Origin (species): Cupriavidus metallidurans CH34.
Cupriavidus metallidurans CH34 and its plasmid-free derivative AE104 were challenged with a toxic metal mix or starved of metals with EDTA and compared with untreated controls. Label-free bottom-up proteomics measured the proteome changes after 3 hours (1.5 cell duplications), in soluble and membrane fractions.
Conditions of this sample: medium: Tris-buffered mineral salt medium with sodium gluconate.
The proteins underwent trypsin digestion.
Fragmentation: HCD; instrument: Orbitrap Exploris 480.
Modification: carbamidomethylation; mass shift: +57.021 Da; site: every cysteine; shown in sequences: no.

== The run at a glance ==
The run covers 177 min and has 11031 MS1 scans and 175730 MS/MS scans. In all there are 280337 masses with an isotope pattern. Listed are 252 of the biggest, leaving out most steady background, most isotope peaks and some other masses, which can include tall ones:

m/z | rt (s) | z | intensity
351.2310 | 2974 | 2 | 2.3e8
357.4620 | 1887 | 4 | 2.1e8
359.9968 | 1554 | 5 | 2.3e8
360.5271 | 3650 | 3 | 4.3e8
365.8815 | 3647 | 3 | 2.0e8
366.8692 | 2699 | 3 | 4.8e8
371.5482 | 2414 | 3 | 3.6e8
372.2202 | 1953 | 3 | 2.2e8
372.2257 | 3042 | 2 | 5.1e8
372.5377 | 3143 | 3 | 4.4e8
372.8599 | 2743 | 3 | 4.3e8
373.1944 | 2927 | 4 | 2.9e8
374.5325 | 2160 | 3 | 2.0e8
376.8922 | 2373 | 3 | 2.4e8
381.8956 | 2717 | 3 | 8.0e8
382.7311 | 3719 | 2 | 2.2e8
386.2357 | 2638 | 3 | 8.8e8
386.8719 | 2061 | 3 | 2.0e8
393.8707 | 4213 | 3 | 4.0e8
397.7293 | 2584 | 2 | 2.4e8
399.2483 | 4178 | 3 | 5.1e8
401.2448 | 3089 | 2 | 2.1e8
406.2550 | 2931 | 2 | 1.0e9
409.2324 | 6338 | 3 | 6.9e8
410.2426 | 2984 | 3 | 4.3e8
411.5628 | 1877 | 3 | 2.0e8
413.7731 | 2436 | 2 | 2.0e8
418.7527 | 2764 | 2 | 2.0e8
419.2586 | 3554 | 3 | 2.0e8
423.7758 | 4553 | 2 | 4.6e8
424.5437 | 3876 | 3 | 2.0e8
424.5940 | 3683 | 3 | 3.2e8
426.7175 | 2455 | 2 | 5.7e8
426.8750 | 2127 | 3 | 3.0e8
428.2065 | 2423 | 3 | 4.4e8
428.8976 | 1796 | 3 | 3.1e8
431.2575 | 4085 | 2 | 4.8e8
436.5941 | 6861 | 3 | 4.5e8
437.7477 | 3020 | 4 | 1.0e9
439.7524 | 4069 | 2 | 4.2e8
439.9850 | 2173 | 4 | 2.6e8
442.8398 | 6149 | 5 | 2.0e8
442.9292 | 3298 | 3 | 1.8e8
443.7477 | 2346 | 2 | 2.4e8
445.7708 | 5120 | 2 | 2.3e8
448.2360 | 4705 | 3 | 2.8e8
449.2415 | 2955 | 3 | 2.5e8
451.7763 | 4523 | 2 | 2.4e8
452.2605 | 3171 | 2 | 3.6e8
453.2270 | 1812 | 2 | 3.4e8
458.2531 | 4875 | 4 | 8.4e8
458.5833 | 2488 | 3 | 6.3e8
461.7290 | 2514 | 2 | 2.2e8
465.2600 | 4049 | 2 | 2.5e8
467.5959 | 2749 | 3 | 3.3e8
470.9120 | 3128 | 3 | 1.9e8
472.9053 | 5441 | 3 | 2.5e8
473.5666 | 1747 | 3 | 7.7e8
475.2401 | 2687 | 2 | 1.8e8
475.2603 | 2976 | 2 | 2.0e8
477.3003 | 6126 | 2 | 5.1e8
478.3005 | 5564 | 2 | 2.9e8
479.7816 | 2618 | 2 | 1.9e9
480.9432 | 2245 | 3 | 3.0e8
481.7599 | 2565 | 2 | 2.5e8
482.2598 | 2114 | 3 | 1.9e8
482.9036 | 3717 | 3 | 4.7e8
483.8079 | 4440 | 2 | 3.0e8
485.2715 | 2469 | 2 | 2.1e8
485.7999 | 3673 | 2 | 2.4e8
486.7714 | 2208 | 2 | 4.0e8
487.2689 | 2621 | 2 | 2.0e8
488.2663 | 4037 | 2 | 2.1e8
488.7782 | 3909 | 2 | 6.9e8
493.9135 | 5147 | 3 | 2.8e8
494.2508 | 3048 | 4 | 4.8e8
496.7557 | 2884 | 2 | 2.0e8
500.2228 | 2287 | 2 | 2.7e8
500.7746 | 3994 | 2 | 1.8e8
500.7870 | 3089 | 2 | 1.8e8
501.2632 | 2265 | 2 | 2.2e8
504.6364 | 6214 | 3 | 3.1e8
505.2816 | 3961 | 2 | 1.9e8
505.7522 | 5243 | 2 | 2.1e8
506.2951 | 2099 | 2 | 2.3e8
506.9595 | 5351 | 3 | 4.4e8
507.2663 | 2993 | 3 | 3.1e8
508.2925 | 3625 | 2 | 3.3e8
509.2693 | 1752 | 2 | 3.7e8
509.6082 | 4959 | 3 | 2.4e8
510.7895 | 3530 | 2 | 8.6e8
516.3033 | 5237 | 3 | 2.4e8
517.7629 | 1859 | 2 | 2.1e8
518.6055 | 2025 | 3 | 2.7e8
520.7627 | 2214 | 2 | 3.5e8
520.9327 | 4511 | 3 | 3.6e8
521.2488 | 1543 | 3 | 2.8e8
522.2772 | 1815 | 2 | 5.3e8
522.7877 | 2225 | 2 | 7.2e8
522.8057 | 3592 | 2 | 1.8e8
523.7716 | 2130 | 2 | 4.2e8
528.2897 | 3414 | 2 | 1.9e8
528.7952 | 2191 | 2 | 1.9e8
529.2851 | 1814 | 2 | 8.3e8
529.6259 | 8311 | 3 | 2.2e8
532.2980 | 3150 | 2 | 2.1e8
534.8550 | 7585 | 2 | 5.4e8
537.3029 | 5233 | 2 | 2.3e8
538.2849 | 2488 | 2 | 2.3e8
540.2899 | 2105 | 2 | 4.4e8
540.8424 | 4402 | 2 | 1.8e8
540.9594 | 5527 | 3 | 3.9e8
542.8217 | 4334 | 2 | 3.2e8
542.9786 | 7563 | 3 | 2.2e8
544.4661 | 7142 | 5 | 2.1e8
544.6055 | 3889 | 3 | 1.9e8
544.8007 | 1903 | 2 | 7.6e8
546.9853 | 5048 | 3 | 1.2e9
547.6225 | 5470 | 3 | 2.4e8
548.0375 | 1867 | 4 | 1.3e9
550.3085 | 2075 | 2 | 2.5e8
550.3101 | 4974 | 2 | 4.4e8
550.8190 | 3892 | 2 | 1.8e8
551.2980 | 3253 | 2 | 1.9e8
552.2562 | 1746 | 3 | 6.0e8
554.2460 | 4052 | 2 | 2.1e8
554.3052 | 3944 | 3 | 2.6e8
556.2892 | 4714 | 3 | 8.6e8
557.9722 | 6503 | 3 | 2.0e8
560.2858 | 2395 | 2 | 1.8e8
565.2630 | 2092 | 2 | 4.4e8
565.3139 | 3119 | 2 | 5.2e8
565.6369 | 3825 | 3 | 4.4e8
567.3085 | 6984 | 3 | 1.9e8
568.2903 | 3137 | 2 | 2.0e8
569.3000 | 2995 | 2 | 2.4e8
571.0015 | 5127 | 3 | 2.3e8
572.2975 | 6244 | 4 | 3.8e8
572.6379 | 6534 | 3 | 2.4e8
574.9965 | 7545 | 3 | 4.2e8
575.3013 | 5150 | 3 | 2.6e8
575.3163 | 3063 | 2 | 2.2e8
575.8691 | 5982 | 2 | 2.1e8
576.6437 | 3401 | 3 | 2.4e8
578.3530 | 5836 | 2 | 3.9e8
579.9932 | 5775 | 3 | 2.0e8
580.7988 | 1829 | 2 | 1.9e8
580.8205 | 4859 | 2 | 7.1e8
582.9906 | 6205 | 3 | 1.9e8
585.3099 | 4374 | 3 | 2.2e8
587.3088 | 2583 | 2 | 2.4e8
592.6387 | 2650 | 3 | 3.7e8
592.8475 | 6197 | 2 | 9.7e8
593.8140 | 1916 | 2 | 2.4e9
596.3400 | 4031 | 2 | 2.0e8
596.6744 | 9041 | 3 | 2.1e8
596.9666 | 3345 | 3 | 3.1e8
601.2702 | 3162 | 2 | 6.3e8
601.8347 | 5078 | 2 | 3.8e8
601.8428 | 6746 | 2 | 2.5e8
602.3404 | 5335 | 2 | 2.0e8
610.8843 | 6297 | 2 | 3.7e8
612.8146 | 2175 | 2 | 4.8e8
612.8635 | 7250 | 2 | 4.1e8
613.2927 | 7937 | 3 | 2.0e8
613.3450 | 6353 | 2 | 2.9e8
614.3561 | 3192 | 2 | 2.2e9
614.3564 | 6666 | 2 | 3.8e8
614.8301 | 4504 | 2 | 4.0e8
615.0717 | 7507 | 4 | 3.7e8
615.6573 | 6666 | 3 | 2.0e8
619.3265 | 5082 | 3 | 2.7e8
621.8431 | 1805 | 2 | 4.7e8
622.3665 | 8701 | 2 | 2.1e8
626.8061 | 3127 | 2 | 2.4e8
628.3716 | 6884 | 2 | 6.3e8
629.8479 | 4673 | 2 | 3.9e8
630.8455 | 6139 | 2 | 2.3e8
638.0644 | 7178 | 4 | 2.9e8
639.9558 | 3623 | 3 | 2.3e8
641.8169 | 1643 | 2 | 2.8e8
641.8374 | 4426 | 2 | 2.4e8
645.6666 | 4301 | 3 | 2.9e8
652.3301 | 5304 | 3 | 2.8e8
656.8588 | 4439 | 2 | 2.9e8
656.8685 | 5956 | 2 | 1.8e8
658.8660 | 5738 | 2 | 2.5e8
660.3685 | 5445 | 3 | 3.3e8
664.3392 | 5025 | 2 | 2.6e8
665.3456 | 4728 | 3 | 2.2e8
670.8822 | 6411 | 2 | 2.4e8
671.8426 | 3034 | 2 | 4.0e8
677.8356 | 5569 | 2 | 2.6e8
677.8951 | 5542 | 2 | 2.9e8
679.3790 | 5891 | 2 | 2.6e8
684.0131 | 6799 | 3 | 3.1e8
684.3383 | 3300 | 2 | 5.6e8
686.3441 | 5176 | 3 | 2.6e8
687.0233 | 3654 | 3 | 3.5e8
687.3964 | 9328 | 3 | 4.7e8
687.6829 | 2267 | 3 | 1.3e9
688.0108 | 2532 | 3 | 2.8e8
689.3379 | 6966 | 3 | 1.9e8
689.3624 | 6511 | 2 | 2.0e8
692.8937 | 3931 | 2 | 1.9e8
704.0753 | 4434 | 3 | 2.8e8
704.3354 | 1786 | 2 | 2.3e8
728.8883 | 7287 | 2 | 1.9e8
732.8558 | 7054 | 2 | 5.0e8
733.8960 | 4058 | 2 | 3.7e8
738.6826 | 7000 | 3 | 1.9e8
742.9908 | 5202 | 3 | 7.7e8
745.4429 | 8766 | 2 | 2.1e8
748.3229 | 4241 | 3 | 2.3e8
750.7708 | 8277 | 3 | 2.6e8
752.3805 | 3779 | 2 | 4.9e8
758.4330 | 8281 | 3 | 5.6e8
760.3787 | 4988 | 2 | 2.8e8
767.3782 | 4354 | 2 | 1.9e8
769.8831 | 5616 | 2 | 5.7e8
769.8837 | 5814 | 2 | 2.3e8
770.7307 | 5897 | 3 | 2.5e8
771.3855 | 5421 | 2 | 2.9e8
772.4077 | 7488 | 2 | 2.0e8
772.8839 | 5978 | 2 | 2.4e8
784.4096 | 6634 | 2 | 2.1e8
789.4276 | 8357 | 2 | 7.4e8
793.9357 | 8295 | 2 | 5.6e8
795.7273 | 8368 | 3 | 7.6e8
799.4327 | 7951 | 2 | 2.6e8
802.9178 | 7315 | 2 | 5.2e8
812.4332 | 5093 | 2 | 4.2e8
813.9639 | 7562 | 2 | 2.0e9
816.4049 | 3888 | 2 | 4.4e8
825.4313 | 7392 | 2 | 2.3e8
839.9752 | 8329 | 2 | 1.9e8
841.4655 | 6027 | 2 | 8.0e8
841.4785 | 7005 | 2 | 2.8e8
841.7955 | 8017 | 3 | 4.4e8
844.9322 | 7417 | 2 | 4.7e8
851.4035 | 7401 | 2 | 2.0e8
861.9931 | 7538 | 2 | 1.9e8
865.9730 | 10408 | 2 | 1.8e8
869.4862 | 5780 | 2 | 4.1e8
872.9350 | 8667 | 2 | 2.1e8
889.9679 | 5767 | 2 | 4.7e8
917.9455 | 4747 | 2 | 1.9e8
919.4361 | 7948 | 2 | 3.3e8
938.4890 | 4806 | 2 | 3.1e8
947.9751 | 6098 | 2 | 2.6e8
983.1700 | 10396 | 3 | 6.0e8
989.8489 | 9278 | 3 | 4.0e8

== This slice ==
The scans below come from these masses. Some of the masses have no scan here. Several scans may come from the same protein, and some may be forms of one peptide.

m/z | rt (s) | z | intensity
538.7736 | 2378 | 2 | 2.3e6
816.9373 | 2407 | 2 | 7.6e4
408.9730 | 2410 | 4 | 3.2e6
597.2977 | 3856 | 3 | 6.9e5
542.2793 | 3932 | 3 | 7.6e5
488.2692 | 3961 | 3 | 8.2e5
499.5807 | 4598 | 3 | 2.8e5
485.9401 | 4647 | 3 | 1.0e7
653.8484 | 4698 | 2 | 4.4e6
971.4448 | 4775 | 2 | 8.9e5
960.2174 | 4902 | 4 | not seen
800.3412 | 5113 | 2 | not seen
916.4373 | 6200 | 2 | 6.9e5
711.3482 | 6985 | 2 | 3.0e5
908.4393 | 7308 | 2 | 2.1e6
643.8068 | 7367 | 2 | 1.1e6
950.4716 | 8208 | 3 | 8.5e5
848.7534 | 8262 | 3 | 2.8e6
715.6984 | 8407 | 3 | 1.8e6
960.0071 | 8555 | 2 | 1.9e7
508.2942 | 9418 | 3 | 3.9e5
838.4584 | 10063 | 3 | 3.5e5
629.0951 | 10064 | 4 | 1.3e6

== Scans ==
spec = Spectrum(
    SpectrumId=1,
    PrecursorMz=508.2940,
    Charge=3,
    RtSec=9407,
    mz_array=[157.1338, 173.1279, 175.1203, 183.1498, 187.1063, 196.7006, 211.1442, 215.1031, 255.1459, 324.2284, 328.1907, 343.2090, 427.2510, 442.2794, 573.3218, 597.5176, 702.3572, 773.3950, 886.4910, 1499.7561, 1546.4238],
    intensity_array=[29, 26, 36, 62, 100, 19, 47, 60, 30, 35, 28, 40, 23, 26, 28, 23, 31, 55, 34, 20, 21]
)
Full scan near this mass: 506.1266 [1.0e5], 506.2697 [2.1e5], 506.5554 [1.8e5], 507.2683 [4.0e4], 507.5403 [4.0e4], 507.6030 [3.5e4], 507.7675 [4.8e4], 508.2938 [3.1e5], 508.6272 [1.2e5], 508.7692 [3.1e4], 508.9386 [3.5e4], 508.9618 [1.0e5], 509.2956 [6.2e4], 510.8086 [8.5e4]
Putative peptide: DVLVPILAEMVAPR - confident, 99%
From: Acyl-CoA transferase/carnitine dehydratase (Rmet_0830, Q1LQ60)
Annotated peaks: y1 = 175.1203 | internal-PI-CO = 183.1498 | a2 = 187.1063 | internal-PI = 211.1442 | b2 = 215.1031 | y2-NH3 = 255.1459 | internal-PIL = 324.2284 | b3 = 328.1907 | y3 = 343.2090 | b4 = 427.2510 | y4 = 442.2794 | y5 = 573.3218 | y6 = 702.3572 | y7 = 773.3950 | y8 = 886.4910

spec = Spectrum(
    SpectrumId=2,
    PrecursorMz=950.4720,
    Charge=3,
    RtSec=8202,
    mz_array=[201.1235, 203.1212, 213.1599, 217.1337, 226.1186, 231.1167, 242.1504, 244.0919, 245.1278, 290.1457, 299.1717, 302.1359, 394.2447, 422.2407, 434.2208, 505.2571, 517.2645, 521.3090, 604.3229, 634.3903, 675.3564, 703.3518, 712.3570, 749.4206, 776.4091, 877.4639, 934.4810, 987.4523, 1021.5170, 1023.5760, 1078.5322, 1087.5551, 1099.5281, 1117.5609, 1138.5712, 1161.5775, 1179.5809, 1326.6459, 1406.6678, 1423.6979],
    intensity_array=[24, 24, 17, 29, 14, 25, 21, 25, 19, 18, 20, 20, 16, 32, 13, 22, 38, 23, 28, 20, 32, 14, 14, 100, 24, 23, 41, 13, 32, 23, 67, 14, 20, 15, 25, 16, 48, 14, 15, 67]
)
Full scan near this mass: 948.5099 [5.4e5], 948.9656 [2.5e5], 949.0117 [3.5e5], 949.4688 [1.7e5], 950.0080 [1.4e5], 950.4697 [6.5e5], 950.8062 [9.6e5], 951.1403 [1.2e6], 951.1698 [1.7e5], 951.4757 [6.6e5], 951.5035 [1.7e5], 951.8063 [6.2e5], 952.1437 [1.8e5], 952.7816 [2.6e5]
Putative peptide: MVLSSCPPGGIVLDPFTGSGTTAVACVR - confident, 99%
From: Methyltransferase (Rmet_2466, Q1LKI3)
Annotated peaks: internal-LS = 201.1235 | a2 = 203.1212 | internal-VL = 213.1599 | internal-PF-CO = 217.1337 | b2 = 231.1167 | internal-AVA = 242.1504 | internal-PF = 245.1278 | internal-PPGGI = 422.2407 | y3 = 434.2208 | y4 = 505.2571 | internal-PPGGIV = 521.3090 | y5 = 604.3229 | y6 = 675.3564 | y14-H2O²⁺ = 703.3518 | y14²⁺ = 712.3570 | y7 = 776.4091 | y8 = 877.4639 | y9 = 934.4810 | y10 = 1021.5170 | y11 = 1078.5322 | b11 = 1099.5281 | y12-H2O = 1161.5775 | y12 = 1179.5809 | y13 = 1326.6459 | y14-NH3 = 1406.6678 | y14 = 1423.6979

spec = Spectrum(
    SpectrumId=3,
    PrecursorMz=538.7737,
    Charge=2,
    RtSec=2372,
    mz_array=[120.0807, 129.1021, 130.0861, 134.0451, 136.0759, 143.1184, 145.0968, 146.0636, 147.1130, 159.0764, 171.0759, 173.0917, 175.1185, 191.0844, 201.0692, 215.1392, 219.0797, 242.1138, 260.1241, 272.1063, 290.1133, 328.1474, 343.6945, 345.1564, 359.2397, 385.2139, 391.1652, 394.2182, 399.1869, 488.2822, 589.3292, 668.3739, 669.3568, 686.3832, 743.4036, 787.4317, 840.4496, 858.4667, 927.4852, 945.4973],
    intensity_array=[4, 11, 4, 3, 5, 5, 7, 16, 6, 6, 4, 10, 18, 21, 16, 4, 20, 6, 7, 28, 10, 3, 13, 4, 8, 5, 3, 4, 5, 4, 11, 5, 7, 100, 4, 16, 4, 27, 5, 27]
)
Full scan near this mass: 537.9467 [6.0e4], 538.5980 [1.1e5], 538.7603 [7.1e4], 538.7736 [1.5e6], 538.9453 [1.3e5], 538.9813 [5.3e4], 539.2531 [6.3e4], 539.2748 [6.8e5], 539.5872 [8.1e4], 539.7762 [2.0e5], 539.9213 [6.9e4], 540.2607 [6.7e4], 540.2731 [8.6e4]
Putative peptide: MSATPTEALR - confident, 99%
From: Acyl-CoA transferase/carnitine dehydratase (Rmet_0830, Q1LQ60)
Annotated peaks: internal-AT-CO = 145.0968 | internal-SA = 159.0764 | internal-AT = 173.0917 | y1 = 175.1185 | a2 = 191.0844 | b2-H2O = 201.0692 | b2 = 219.0797 | internal-SAT-H2O = 242.1138 | internal-SAT = 260.1241 | b3-H2O = 272.1063 | b3 = 290.1133 | internal-PTE = 328.1474 | y6²⁺ = 343.6945 | y3 = 359.2397 | y7-H2O²⁺ = 385.2139 | b4 = 391.1652 | y7²⁺ = 394.2182 | internal-PTEA = 399.1869 | y4 = 488.2822 | y5 = 589.3292 | y6-H2O = 668.3739 | y6-NH3 = 669.3568 | y6 = 686.3832 | y7 = 787.4317 | y8-H2O = 840.4496 | y8 = 858.4667 | y9-H2O = 927.4852 | y9 = 945.4973

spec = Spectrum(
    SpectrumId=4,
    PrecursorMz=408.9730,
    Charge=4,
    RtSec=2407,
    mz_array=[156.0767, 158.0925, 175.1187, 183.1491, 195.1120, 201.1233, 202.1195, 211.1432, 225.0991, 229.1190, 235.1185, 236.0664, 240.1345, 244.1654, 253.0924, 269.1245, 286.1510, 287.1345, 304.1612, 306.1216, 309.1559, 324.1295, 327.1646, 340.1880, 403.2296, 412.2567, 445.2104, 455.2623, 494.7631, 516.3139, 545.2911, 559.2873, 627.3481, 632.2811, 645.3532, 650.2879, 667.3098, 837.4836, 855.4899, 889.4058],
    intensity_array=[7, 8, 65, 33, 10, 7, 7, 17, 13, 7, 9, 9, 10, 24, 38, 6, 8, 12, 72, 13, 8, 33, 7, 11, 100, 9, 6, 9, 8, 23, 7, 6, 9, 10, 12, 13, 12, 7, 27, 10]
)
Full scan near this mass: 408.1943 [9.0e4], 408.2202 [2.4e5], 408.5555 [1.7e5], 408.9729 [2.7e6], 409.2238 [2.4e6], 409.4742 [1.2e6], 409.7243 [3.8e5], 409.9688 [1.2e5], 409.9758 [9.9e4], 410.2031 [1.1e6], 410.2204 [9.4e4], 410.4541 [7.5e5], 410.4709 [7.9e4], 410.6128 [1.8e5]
Putative peptide: ADHPTQKPLEIVER - confident, 99%
From: Methyltransferase (Rmet_2466, Q1LKI3)
Annotated peaks: y1-NH3 = 158.0925 | y1 = 175.1187 | internal-PL-CO = 183.1491 | internal-VE-CO = 201.1233 | y3²⁺ = 202.1195 | internal-PL = 211.1432 | internal-DH-CO = 225.0991 | internal-VE = 229.1190 | internal-HP = 235.1185 | internal-DH = 253.0924 | y2-H2O = 286.1510 | y2-NH3 = 287.1345 | y2 = 304.1612 | b3-H2O = 306.1216 | internal-PTQ-H2O = 309.1559 | b3 = 324.1295 | internal-PTQ = 327.1646 | internal-PLE = 340.1880 | y3 = 403.2296 | internal-PTQK = 455.2623 | b9²⁺ = 494.7631 | y4 = 516.3139 | b10²⁺ = 559.2873 | y5-H2O = 627.3481 | b6-H2O = 632.2811 | y5 = 645.3532 | b6 = 650.2879 | y7-H2O = 837.4836 | y7 = 855.4899

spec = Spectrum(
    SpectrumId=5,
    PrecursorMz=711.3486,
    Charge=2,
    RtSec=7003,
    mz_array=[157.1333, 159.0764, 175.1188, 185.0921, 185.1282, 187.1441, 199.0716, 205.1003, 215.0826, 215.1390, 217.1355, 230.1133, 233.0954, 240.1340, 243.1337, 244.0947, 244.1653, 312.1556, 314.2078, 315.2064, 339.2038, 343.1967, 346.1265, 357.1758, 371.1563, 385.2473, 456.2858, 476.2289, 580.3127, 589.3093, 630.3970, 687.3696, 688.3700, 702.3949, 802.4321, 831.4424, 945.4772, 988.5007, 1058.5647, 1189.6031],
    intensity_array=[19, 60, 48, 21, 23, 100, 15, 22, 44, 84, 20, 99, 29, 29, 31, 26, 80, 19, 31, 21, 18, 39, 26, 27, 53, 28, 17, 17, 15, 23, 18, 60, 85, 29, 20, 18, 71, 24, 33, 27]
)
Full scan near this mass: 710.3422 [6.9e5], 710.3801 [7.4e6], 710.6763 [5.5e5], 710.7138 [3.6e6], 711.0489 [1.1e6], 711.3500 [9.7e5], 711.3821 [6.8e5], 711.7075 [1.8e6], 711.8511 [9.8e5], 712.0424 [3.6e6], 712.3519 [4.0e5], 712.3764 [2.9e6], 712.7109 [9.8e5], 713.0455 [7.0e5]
Putative peptide: MTMINEIIWDR - confident, 99%
From: Methyltransferase (Rmet_2466, Q1LKI3)
Annotated peaks: y1 = 175.1188 | a2 = 205.1003 | b2-H2O = 215.0826 | b2 = 233.0954 | b3-H2O = 346.1265 | internal-INE = 357.1758 | y3 = 476.2289 | y4 = 589.3093 | y5 = 702.3949 | y6 = 831.4424 | y7 = 945.4772 | y8 = 1058.5647 | y9 = 1189.6031

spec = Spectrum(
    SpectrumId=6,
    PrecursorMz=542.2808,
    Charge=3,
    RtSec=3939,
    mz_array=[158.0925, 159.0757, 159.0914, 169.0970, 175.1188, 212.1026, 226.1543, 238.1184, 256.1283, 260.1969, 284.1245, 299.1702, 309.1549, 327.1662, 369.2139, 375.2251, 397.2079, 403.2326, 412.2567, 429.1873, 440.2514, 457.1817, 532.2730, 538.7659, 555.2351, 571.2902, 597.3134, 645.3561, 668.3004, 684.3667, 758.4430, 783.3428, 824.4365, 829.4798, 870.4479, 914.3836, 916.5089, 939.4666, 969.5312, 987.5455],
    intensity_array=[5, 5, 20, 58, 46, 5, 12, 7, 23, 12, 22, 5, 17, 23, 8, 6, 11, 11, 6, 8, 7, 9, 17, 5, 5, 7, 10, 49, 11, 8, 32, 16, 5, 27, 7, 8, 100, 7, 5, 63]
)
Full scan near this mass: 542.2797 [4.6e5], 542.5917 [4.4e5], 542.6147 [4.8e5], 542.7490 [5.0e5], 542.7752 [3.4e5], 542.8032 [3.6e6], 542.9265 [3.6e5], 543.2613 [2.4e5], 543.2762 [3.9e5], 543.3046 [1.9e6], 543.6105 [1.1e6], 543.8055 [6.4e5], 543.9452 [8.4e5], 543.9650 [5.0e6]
Putative peptide: KFSSVHDNIGFFAR - fairly confident, 90%
From: Methyltransferase (Rmet_2466, Q1LKI3)
Annotated peaks: y1-NH3 = 158.0925 | y1 = 175.1188 | b5-NH3 = 532.2730 | y9²⁺ = 538.7659 | y5 = 597.3134 | y7 = 824.4365 | y8 = 939.4666

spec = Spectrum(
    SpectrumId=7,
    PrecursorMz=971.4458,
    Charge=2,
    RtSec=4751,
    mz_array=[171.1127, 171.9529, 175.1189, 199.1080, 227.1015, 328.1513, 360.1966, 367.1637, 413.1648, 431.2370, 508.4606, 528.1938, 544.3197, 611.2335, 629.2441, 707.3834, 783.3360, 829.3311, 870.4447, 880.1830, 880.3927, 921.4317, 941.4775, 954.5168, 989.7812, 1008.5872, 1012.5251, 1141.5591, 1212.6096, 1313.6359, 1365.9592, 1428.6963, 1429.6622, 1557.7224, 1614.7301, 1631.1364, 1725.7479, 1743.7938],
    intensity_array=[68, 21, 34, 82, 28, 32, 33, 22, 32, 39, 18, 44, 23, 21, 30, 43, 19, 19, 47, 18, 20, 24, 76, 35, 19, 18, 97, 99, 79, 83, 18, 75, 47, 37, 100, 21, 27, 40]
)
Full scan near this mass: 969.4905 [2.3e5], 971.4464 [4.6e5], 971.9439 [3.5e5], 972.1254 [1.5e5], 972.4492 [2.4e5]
Putative peptide: TPEGEDTAEAAYYLAANR - confident, 99%
From: Acyl-CoA transferase/carnitine dehydratase (Rmet_0830, Q1LQ60)
Annotated peaks: a2 = 171.1127 | y1 = 175.1189 | b2 = 199.1080 | internal-PE = 227.1015 | b3 = 328.1513 | y3 = 360.1966 | b4-H2O = 367.1637 | internal-PEGE = 413.1648 | y4 = 431.2370 | internal-PEGED = 528.1938 | y5 = 544.3197 | b6-H2O = 611.2335 | b6 = 629.2441 | y6 = 707.3834 | y7 = 870.4447 | y8 = 941.4775 | y9 = 1012.5251 | y10 = 1141.5591 | y11 = 1212.6096 | y12 = 1313.6359 | y13 = 1428.6963 | y14 = 1557.7224 | y15 = 1614.7301 | y16-H2O = 1725.7479 | y16 = 1743.7938

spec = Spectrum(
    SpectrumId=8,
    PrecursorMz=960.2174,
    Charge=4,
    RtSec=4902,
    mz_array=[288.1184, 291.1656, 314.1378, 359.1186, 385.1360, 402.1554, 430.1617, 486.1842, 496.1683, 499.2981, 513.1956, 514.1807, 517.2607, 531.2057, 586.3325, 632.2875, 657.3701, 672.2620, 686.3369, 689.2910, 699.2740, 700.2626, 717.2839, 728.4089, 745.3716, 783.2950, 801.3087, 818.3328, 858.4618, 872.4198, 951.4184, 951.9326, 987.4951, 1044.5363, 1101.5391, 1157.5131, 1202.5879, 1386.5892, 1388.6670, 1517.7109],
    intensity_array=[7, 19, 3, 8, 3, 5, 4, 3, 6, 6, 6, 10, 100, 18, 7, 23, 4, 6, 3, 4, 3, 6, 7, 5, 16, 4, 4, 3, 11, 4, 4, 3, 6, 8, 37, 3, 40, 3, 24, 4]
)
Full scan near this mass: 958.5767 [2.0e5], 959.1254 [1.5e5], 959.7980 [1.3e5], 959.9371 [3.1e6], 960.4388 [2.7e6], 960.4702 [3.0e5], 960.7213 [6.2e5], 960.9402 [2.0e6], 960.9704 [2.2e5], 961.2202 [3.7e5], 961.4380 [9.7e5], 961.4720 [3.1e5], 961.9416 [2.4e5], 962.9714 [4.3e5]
Putative peptide: VTAAQPVYAPLKPQASDVADTADAANDDANEAASPVQR - tentative, 60%
From: Methyltransferase (Rmet_2466, Q1LKI3), if the peptide is right
Annotated peaks: y4 = 499.2981 | y5 = 586.3325 | y6 = 657.3701 | y7 = 728.4089
Another precursor seems to contribute: TADNEWTGGEILDPESGK [z=2] - b3 = 288.1184 | y3 = 291.1656 | y5 = 517.2607 | b5 = 531.2057 | y6 = 632.2875 | b6 = 717.2839 | y7 = 745.3716 | b7 = 818.3328 | y8 = 858.4618 | y9 = 987.4951 | y11 = 1101.5391 | y12 = 1202.5879 | y13 = 1388.6670 | y14 = 1517.7109

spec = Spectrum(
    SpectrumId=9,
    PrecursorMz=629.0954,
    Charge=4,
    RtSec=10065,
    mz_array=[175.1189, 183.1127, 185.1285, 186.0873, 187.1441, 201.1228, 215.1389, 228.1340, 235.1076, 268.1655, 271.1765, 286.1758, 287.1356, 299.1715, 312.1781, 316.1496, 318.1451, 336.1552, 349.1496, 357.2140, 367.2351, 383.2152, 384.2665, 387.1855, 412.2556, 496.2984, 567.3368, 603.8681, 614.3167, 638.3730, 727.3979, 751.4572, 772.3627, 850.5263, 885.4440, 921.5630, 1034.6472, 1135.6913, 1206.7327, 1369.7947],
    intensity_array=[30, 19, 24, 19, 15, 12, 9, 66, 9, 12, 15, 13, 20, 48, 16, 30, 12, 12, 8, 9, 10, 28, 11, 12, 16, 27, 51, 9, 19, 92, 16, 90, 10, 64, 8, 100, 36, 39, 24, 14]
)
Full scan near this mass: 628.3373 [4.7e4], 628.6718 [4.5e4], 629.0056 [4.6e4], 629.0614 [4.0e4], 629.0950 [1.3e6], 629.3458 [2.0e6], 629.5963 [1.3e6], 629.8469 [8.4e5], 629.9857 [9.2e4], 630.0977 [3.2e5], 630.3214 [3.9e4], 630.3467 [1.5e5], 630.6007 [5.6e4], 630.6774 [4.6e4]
Putative peptide: AGVAISDLMTGQYATIAVLAALAHR - confident, 99%
From: Acyl-CoA transferase/carnitine dehydratase (Rmet_0830, Q1LQ60)
Annotated peaks: y1 = 175.1189 | internal-IS-H2O = 183.1127 | internal-AI = 185.1285 | internal-GQ = 186.0873 | internal-TI-CO = 187.1441 | internal-IS = 201.1228 | internal-TI = 215.1389 | b3 = 228.1340 | internal-YA = 235.1076 | internal-ATI-H2O = 268.1655 | a4 = 271.1765 | internal-ATI = 286.1758 | internal-TGQ = 287.1356 | b4 = 299.1715 | y2 = 312.1781 | internal-ISD = 316.1496 | internal-YAT-H2O = 318.1451 | internal-YAT = 336.1552 | internal-GQY = 349.1496 | internal-ATIA = 357.2140 | y3 = 383.2152 | internal-AISD = 387.1855 | b5 = 412.2556 | y4 = 496.2984 | y5 = 567.3368 | y12²⁺ = 603.8681 | b7 = 614.3167 | y6 = 638.3730 | b8 = 727.3979 | y7 = 751.4572 | y8 = 850.5263 | y9 = 921.5630 | y10 = 1034.6472 | y11 = 1135.6913 | y12 = 1206.7327 | y13 = 1369.7947

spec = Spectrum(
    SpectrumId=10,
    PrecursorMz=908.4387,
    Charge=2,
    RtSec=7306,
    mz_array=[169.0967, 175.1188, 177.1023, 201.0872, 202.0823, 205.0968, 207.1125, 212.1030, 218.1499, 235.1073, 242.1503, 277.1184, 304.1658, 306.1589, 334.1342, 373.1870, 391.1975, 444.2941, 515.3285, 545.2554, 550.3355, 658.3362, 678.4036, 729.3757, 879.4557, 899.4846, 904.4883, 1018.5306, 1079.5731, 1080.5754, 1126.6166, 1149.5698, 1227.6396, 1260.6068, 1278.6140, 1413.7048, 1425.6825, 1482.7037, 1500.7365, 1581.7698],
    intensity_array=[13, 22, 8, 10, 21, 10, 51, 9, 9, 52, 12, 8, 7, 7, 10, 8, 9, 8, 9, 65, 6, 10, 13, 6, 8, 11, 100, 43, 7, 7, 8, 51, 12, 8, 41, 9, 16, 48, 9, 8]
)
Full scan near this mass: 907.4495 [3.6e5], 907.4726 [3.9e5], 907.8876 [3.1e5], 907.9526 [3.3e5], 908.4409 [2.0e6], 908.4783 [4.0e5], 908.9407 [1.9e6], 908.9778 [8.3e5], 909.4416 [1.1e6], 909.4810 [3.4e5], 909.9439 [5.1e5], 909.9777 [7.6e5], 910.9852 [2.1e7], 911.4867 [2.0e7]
Putative peptide: SFVGFEMNPEYAGLVR - confident, 99%
From: Methyltransferase (Rmet_2466, Q1LKI3)
Annotated peaks: y1 = 175.1188 | internal-GF-CO = 177.1023 | internal-GF = 205.0968 | a2 = 207.1125 | internal-NP = 212.1030 | b2 = 235.1073 | internal-AGL = 242.1503 | internal-FE = 277.1184 | internal-FVG = 304.1658 | b4-H2O = 373.1870 | b4 = 391.1975 | y4 = 444.2941 | y5 = 515.3285 | y8 = 904.4883 | y9 = 1018.5306 | y10 = 1149.5698 | y11-H2O = 1260.6068 | y11 = 1278.6140 | y12 = 1425.6825 | y13 = 1482.7037 | y14 = 1581.7698

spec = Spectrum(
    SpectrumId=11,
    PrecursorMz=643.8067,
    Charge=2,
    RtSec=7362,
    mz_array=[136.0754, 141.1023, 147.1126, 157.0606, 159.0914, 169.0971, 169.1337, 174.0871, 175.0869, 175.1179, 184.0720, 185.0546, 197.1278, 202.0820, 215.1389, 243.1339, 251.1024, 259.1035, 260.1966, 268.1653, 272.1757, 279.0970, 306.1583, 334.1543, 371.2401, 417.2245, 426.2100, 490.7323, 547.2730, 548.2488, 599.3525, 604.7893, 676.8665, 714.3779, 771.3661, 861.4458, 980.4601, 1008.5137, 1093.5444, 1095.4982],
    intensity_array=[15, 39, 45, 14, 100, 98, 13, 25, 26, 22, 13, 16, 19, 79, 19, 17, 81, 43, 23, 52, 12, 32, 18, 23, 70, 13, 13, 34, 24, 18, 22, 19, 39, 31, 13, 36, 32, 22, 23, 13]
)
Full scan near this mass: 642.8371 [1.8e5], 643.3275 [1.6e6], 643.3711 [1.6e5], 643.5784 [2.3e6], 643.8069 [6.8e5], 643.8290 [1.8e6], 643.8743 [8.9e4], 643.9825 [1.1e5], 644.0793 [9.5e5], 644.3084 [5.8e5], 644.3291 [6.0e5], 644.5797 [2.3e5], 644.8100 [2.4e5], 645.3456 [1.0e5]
Putative peptide: DYFFDLDPVR - confident, 99%
From: Methyltransferase (Rmet_2466, Q1LKI3)
Annotated peaks: immonium Y = 136.0754 | y1 = 175.1179 | a2 = 251.1024 | b2 = 279.0970 | y3 = 371.2401 | y5 = 599.3525 | y6 = 714.3779 | y7 = 861.4458 | y8 = 1008.5137

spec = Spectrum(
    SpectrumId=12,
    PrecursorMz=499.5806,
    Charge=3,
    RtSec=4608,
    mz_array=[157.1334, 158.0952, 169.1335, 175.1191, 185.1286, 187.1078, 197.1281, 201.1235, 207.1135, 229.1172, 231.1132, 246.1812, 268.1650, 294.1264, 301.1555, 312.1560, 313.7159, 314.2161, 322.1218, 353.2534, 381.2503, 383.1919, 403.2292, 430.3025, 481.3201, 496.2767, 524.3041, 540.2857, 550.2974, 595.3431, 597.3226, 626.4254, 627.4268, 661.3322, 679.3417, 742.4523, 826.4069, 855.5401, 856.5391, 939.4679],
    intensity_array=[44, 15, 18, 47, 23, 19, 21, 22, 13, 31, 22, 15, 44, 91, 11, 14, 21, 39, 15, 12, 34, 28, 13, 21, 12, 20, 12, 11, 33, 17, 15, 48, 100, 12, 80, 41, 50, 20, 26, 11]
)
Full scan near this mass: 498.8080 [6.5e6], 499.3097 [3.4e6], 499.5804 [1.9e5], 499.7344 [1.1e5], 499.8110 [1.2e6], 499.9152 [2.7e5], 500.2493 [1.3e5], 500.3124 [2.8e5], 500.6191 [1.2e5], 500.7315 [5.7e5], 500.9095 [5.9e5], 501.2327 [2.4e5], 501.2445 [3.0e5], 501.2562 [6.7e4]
Against scan 6, the neutral mass is about 128.10 Da lighter. Shared peaks include that scan's y1, y5 and y8.
Putative peptide: FSSVHDNIGFFAR - fairly confident, 90%
From: Methyltransferase (Rmet_2466, Q1LKI3)
Annotated peaks: y1-NH3 = 158.0952 | y1 = 175.1191 | a2 = 207.1135 | y4 = 540.2857 | y5 = 597.3226 | y8 = 939.4679

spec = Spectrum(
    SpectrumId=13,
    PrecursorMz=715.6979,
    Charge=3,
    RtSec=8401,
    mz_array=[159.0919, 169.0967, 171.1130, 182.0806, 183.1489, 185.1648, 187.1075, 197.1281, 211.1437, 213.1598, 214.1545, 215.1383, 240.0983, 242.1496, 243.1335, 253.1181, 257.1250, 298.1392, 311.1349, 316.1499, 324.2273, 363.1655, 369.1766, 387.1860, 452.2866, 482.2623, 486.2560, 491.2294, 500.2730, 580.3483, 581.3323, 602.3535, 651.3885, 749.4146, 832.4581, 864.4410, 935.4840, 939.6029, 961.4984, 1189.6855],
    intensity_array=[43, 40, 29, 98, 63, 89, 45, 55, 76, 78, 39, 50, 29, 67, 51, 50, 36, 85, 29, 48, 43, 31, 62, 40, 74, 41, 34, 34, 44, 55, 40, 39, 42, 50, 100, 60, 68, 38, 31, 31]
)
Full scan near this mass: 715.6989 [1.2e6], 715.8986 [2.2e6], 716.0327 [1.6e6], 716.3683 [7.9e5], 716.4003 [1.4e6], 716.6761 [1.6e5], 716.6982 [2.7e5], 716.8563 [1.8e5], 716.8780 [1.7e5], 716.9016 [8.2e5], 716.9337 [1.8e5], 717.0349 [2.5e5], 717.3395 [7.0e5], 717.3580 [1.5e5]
Putative peptide: VLAGPWCAQNLADFGADVIK - fairly confident, 90%
From: Acyl-CoA transferase/carnitine dehydratase (Rmet_0830, Q1LQ60)
Annotated peaks: immonium W = 159.0919 | a2 = 185.1648 | b2 = 213.1598 | internal-LAG = 242.1496 | y6 = 602.3535 | y7 = 749.4146 | y8 = 864.4410 | y9 = 935.4840

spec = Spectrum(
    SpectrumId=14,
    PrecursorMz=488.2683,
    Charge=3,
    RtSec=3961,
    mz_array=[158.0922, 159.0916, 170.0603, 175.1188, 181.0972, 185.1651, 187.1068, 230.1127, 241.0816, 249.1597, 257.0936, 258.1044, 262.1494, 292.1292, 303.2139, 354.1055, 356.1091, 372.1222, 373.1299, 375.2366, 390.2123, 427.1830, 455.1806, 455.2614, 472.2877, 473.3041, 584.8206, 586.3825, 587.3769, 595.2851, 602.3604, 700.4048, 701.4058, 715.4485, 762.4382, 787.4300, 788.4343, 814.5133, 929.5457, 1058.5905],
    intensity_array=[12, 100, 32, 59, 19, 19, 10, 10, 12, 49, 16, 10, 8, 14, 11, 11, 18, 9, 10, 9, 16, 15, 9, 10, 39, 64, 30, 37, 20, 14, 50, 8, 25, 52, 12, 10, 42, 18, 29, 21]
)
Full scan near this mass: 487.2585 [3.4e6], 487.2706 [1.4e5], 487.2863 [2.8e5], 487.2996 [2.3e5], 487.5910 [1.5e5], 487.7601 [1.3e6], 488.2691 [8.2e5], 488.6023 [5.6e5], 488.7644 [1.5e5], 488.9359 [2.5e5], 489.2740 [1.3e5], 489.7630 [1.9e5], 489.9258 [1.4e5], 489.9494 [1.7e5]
Putative peptide: LYQEDVLEGIKR - confident, 99%
From: Methyltransferase (Rmet_2466, Q1LKI3)
Annotated peaks: y1-NH3 = 158.0922 | y1 = 175.1188 | a2 = 249.1597 | y2 = 303.2139 | y10-H2O²⁺ = 584.8206 | y5 = 602.3604 | y6 = 715.4485 | y7 = 814.5133 | y8 = 929.5457 | y9 = 1058.5905

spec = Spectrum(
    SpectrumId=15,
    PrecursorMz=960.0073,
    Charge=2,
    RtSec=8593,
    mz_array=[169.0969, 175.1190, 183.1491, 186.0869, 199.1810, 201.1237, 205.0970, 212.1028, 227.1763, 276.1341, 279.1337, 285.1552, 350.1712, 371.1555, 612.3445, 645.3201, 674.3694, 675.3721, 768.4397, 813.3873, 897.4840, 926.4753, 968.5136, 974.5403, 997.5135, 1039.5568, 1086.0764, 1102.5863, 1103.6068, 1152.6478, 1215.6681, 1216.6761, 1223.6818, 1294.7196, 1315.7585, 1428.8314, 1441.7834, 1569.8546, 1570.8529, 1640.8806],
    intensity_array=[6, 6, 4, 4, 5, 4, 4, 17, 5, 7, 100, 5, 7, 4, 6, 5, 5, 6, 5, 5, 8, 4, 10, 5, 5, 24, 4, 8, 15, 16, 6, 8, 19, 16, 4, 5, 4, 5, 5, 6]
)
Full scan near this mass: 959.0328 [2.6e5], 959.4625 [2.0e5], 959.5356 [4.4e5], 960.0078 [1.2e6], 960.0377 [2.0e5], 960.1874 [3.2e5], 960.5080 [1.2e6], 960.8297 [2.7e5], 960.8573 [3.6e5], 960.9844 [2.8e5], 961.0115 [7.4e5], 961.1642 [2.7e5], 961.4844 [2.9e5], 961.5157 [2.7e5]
Putative peptide: none found

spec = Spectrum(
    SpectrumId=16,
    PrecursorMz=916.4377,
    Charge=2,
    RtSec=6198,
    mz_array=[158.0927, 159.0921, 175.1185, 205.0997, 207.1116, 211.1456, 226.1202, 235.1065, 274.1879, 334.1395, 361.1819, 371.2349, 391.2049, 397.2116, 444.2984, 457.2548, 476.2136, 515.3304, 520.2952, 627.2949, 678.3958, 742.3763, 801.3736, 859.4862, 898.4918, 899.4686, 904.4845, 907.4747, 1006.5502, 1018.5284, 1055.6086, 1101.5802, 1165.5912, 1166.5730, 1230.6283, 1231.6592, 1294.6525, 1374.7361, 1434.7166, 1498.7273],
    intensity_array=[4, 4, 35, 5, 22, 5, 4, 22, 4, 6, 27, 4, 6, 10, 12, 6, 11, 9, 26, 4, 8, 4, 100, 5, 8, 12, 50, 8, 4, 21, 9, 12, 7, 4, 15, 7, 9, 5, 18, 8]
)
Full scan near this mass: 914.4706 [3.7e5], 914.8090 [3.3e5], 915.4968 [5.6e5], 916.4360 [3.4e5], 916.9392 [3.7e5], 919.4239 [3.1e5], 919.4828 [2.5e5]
Relative to scan 10, this peptide measures about 16.00 Da heavier. The peaks in common include that scan's b2, b4, y1, y4, y5, y8 and y9. Moved by the same mass: scan 10's y13 to 1498.7273.
Putative peptide: SFVGFEM(ox)NPEYAGLVR - confident, 99%
From: Methyltransferase (Rmet_2466, Q1LKI3)
Annotated peaks: y1-NH3 = 158.0927 | y1 = 175.1185 | a2 = 207.1116 | b2 = 235.1065 | y2 = 274.1879 | internal-GFE = 334.1395 | b4 = 391.2049 | y4 = 444.2984 | y5 = 515.3304 | y6 = 678.3958 | y8 = 904.4845 | y9 = 1018.5284 | y13 = 1498.7273

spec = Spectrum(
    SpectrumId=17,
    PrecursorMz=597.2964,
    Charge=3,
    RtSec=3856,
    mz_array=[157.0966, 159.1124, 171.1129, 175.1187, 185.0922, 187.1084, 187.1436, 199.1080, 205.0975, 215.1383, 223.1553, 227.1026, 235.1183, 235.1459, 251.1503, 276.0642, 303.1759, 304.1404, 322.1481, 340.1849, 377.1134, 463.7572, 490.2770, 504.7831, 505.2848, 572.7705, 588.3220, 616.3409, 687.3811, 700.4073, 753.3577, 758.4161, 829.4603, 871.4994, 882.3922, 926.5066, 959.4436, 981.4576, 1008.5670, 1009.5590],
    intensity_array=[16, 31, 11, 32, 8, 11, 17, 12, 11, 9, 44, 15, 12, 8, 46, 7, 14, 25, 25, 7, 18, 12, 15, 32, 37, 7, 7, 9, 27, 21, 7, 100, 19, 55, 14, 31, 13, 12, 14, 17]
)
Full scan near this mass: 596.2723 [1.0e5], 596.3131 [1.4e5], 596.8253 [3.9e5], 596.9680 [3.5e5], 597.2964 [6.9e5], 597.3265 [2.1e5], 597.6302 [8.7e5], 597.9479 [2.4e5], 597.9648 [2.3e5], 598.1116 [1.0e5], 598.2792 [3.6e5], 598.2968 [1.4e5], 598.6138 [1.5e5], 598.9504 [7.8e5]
Putative peptide: SVTCDISTPEGQQLVR - fairly confident, 90%
From: Acyl-CoA transferase/carnitine dehydratase (Rmet_0830, Q1LQ60)
Annotated peaks: a2 = 159.1124 | y1 = 175.1187 | b2 = 187.1084 | internal-TCD = 377.1134 | y8²⁺ = 463.7572 | y9-H2O²⁺ = 505.2848 | y6 = 700.4073 | y7 = 829.4603 | y8 = 926.5066 | y9-H2O = 1009.5590

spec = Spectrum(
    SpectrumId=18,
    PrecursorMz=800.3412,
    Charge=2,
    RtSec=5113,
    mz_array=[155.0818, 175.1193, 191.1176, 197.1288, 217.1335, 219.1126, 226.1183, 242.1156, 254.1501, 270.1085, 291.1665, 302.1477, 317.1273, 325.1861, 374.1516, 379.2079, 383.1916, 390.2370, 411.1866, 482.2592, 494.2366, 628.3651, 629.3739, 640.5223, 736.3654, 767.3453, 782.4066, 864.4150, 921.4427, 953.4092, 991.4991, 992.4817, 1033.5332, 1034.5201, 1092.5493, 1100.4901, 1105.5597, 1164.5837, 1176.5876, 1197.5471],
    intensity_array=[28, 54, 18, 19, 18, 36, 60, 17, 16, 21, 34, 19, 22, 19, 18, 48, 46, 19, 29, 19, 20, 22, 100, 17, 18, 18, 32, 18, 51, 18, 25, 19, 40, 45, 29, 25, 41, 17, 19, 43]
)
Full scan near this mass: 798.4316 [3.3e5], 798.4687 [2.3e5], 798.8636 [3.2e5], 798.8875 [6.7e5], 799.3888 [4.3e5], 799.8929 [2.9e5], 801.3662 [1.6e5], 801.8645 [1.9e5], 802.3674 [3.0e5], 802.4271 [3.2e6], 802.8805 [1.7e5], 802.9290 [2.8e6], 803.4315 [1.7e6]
Putative peptide: GSEEPFGEVFEGCR - leaning, 80%
From: Uncharacterized protein (Rmet_1988, Q1LLV9), if the peptide is right
Annotated peaks: y1 = 175.1193 | y6 = 767.3453 | y8 = 953.4092 | y9 = 1100.4901 | y10 = 1197.5471

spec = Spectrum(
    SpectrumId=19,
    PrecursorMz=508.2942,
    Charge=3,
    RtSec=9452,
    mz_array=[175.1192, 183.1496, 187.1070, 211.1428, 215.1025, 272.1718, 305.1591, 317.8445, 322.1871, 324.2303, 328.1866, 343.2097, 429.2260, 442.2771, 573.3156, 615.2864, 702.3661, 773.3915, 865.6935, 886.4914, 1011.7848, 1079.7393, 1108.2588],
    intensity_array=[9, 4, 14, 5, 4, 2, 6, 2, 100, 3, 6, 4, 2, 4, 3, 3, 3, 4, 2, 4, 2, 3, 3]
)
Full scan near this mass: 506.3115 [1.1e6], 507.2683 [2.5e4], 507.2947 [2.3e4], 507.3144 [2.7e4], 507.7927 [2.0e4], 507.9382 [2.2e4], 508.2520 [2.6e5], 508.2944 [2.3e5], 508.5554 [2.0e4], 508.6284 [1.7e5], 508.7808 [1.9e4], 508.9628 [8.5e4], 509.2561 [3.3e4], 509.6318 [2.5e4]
Same precursor as scan 1. Recurring here: scan 1's b3, y1, y3, y4, y5, y6, y7 and y8.
Putative peptide: DVLVPILAEMVAPR - confident, 99%
From: Acyl-CoA transferase/carnitine dehydratase (Rmet_0830, Q1LQ60)
Annotated peaks: y1 = 175.1192 | a2 = 187.1070 | b2 = 215.1025 | y2 = 272.1718 | internal-PIL = 324.2303 | b3 = 328.1866 | y3 = 343.2097 | y4 = 442.2771 | y5 = 573.3156 | y6 = 702.3661 | y7 = 773.3915 | y8 = 886.4914

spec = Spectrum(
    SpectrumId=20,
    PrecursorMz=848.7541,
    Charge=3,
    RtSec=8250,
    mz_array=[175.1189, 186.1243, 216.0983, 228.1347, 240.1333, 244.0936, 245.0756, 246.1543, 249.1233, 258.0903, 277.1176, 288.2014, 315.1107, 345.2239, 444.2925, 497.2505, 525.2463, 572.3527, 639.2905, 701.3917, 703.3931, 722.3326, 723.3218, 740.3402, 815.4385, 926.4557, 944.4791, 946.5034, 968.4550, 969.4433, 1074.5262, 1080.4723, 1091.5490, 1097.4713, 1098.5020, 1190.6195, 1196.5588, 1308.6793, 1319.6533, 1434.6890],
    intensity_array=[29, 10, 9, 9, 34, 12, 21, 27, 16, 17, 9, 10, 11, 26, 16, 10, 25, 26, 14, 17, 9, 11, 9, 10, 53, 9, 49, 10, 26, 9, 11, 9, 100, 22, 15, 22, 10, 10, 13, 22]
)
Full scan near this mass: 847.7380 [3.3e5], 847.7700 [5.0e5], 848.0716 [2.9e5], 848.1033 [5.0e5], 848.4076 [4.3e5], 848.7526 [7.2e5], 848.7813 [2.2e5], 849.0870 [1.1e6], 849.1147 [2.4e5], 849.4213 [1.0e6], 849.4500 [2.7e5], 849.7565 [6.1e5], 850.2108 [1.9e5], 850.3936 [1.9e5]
Putative peptide: ASVPCGPINTLDEVFENEQVVAR - confident, 99%
From: Acyl-CoA transferase/carnitine dehydratase (Rmet_0830, Q1LQ60)
Annotated peaks: y1 = 175.1189 | internal-NT = 216.0983 | internal-IN = 228.1347 | b3-H2O = 240.1333 | internal-EN = 244.0936 | internal-DE = 245.0756 | y2 = 246.1543 | internal-FE-CO = 249.1233 | internal-PC = 258.0903 | internal-FE = 277.1176 | internal-PCG = 315.1107 | y3 = 345.2239 | y4 = 444.2925 | internal-PCGPI = 525.2463 | y5 = 572.3527 | internal-PCGPIN = 639.2905 | y6 = 701.3917 | y7 = 815.4385 | y8-H2O = 926.4557 | y8 = 944.4791 | y9-NH3 = 1074.5262 | y9 = 1091.5490 | y10 = 1190.6195 | y11 = 1319.6533 | y12 = 1434.6890

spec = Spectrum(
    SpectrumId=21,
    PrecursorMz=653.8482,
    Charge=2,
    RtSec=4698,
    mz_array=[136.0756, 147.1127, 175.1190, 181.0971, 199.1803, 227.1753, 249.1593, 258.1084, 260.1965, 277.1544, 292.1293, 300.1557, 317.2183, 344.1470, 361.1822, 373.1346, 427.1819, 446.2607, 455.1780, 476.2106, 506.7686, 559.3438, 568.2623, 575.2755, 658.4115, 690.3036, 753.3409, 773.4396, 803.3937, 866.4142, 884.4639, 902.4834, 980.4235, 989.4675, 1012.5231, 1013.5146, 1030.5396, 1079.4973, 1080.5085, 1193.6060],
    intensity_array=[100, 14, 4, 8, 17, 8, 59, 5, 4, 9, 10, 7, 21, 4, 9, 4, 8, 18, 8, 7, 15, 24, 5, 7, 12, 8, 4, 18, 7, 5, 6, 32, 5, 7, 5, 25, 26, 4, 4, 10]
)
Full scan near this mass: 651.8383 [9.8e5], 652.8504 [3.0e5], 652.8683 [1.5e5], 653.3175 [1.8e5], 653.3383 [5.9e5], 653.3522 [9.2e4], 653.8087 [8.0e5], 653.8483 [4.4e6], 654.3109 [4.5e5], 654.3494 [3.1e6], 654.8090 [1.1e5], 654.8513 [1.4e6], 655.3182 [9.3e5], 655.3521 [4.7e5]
Relative to scan 14, the neutral mass is about 156.10 Da lighter. Shifted by that mass: scan 14's y2 to 147.1127 (y1 here), y5 to 446.2607 (y4 here), y6 to 559.3438 (y5 here), y7 to 658.4115 (y6 here), y8 to 773.4396 (y7 here).
Putative peptide: LYQEDVLEGIK - confident, 99%
From: Methyltransferase (Rmet_2466, Q1LKI3)
Annotated peaks: immonium Y = 136.0756 | y1 = 147.1127 | a2 = 249.1593 | internal-QE = 258.1084 | y2 = 260.1965 | b2 = 277.1544 | internal-YQ = 292.1293 | internal-LEG = 300.1557 | y3 = 317.2183 | internal-EDV = 344.1470 | internal-QED = 373.1346 | y4 = 446.2607 | y9-H2O²⁺ = 506.7686 | y5 = 559.3438 | y6 = 658.4115 | y7 = 773.4396 | y8-H2O = 884.4639 | y8 = 902.4834 | y9-H2O = 1012.5231 | y9-NH3 = 1013.5146 | y9 = 1030.5396 | y10 = 1193.6060

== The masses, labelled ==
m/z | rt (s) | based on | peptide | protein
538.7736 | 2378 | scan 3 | MSATPTEALR | Acyl-CoA transferase/carnitine dehydratase (Q1LQ60)
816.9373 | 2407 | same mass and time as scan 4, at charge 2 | ADHPTQKPLEIVER | Methyltransferase (Q1LKI3)
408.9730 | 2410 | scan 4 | ADHPTQKPLEIVER | Methyltransferase (Q1LKI3)
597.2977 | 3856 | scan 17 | SVTCDISTPEGQQLVR | Acyl-CoA transferase/carnitine dehydratase (Q1LQ60)
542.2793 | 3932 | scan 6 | KFSSVHDNIGFFAR | Methyltransferase (Q1LKI3)
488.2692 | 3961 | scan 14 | LYQEDVLEGIKR | Methyltransferase (Q1LKI3)
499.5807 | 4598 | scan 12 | FSSVHDNIGFFAR | Methyltransferase (Q1LKI3)
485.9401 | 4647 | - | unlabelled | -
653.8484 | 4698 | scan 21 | LYQEDVLEGIK | Methyltransferase (Q1LKI3)
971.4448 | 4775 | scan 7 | TPEGEDTAEAAYYLAANR | Acyl-CoA transferase/carnitine dehydratase (Q1LQ60)
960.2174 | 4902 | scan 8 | VTAAQPVYAPLKPQASDVADTADAANDDANEAASPVQR (uncertain) | Methyltransferase (Q1LKI3), if the peptide is right
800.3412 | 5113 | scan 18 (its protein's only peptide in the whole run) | GSEEPFGEVFEGCR (uncertain) | Uncharacterized protein (Q1LLV9), if the peptide is right (rests on one peptide)
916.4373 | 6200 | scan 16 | SFVGFEM(ox)NPEYAGLVR | Methyltransferase (Q1LKI3)
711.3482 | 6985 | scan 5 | MTMINEIIWDR | Methyltransferase (Q1LKI3)
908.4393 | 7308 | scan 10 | SFVGFEMNPEYAGLVR | Methyltransferase (Q1LKI3)
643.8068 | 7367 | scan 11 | DYFFDLDPVR | Methyltransferase (Q1LKI3)
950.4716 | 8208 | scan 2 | MVLSSCPPGGIVLDPFTGSGTTAVACVR | Methyltransferase (Q1LKI3)
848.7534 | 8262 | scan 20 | ASVPCGPINTLDEVFENEQVVAR | Acyl-CoA transferase/carnitine dehydratase (Q1LQ60)
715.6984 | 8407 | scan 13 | VLAGPWCAQNLADFGADVIK | Acyl-CoA transferase/carnitine dehydratase (Q1LQ60)
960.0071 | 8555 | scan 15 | unlabelled | -
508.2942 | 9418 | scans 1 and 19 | DVLVPILAEMVAPR | Acyl-CoA transferase/carnitine dehydratase (Q1LQ60)
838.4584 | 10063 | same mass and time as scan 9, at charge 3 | AGVAISDLMTGQYATIAVLAALAHR | Acyl-CoA transferase/carnitine dehydratase (Q1LQ60)
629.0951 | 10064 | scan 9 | AGVAISDLMTGQYATIAVLAALAHR | Acyl-CoA transferase/carnitine dehydratase (Q1LQ60)

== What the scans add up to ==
- Scans 1, 3, 7, 9, 13, 17, 19 and 20: 7 peptides of Acyl-CoA transferase/carnitine dehydratase (Rmet_0830, Q1LQ60). These scans cover residues 15-34, 54-71, 75-90, 173-197, 294-307, 319-341 and 364-373 of its 406 residues.
- Scans 2, 4, 5, 6, 10, 11, 12, 14, 16 and 21: 9 peptides of Methyltransferase (Rmet_2466, Q1LKI3). These scans cover residues 33-44, 118-128, 139-152, 155-164, 209-250 and 254-269 of its 311 residues. Scan 8 may belong here too.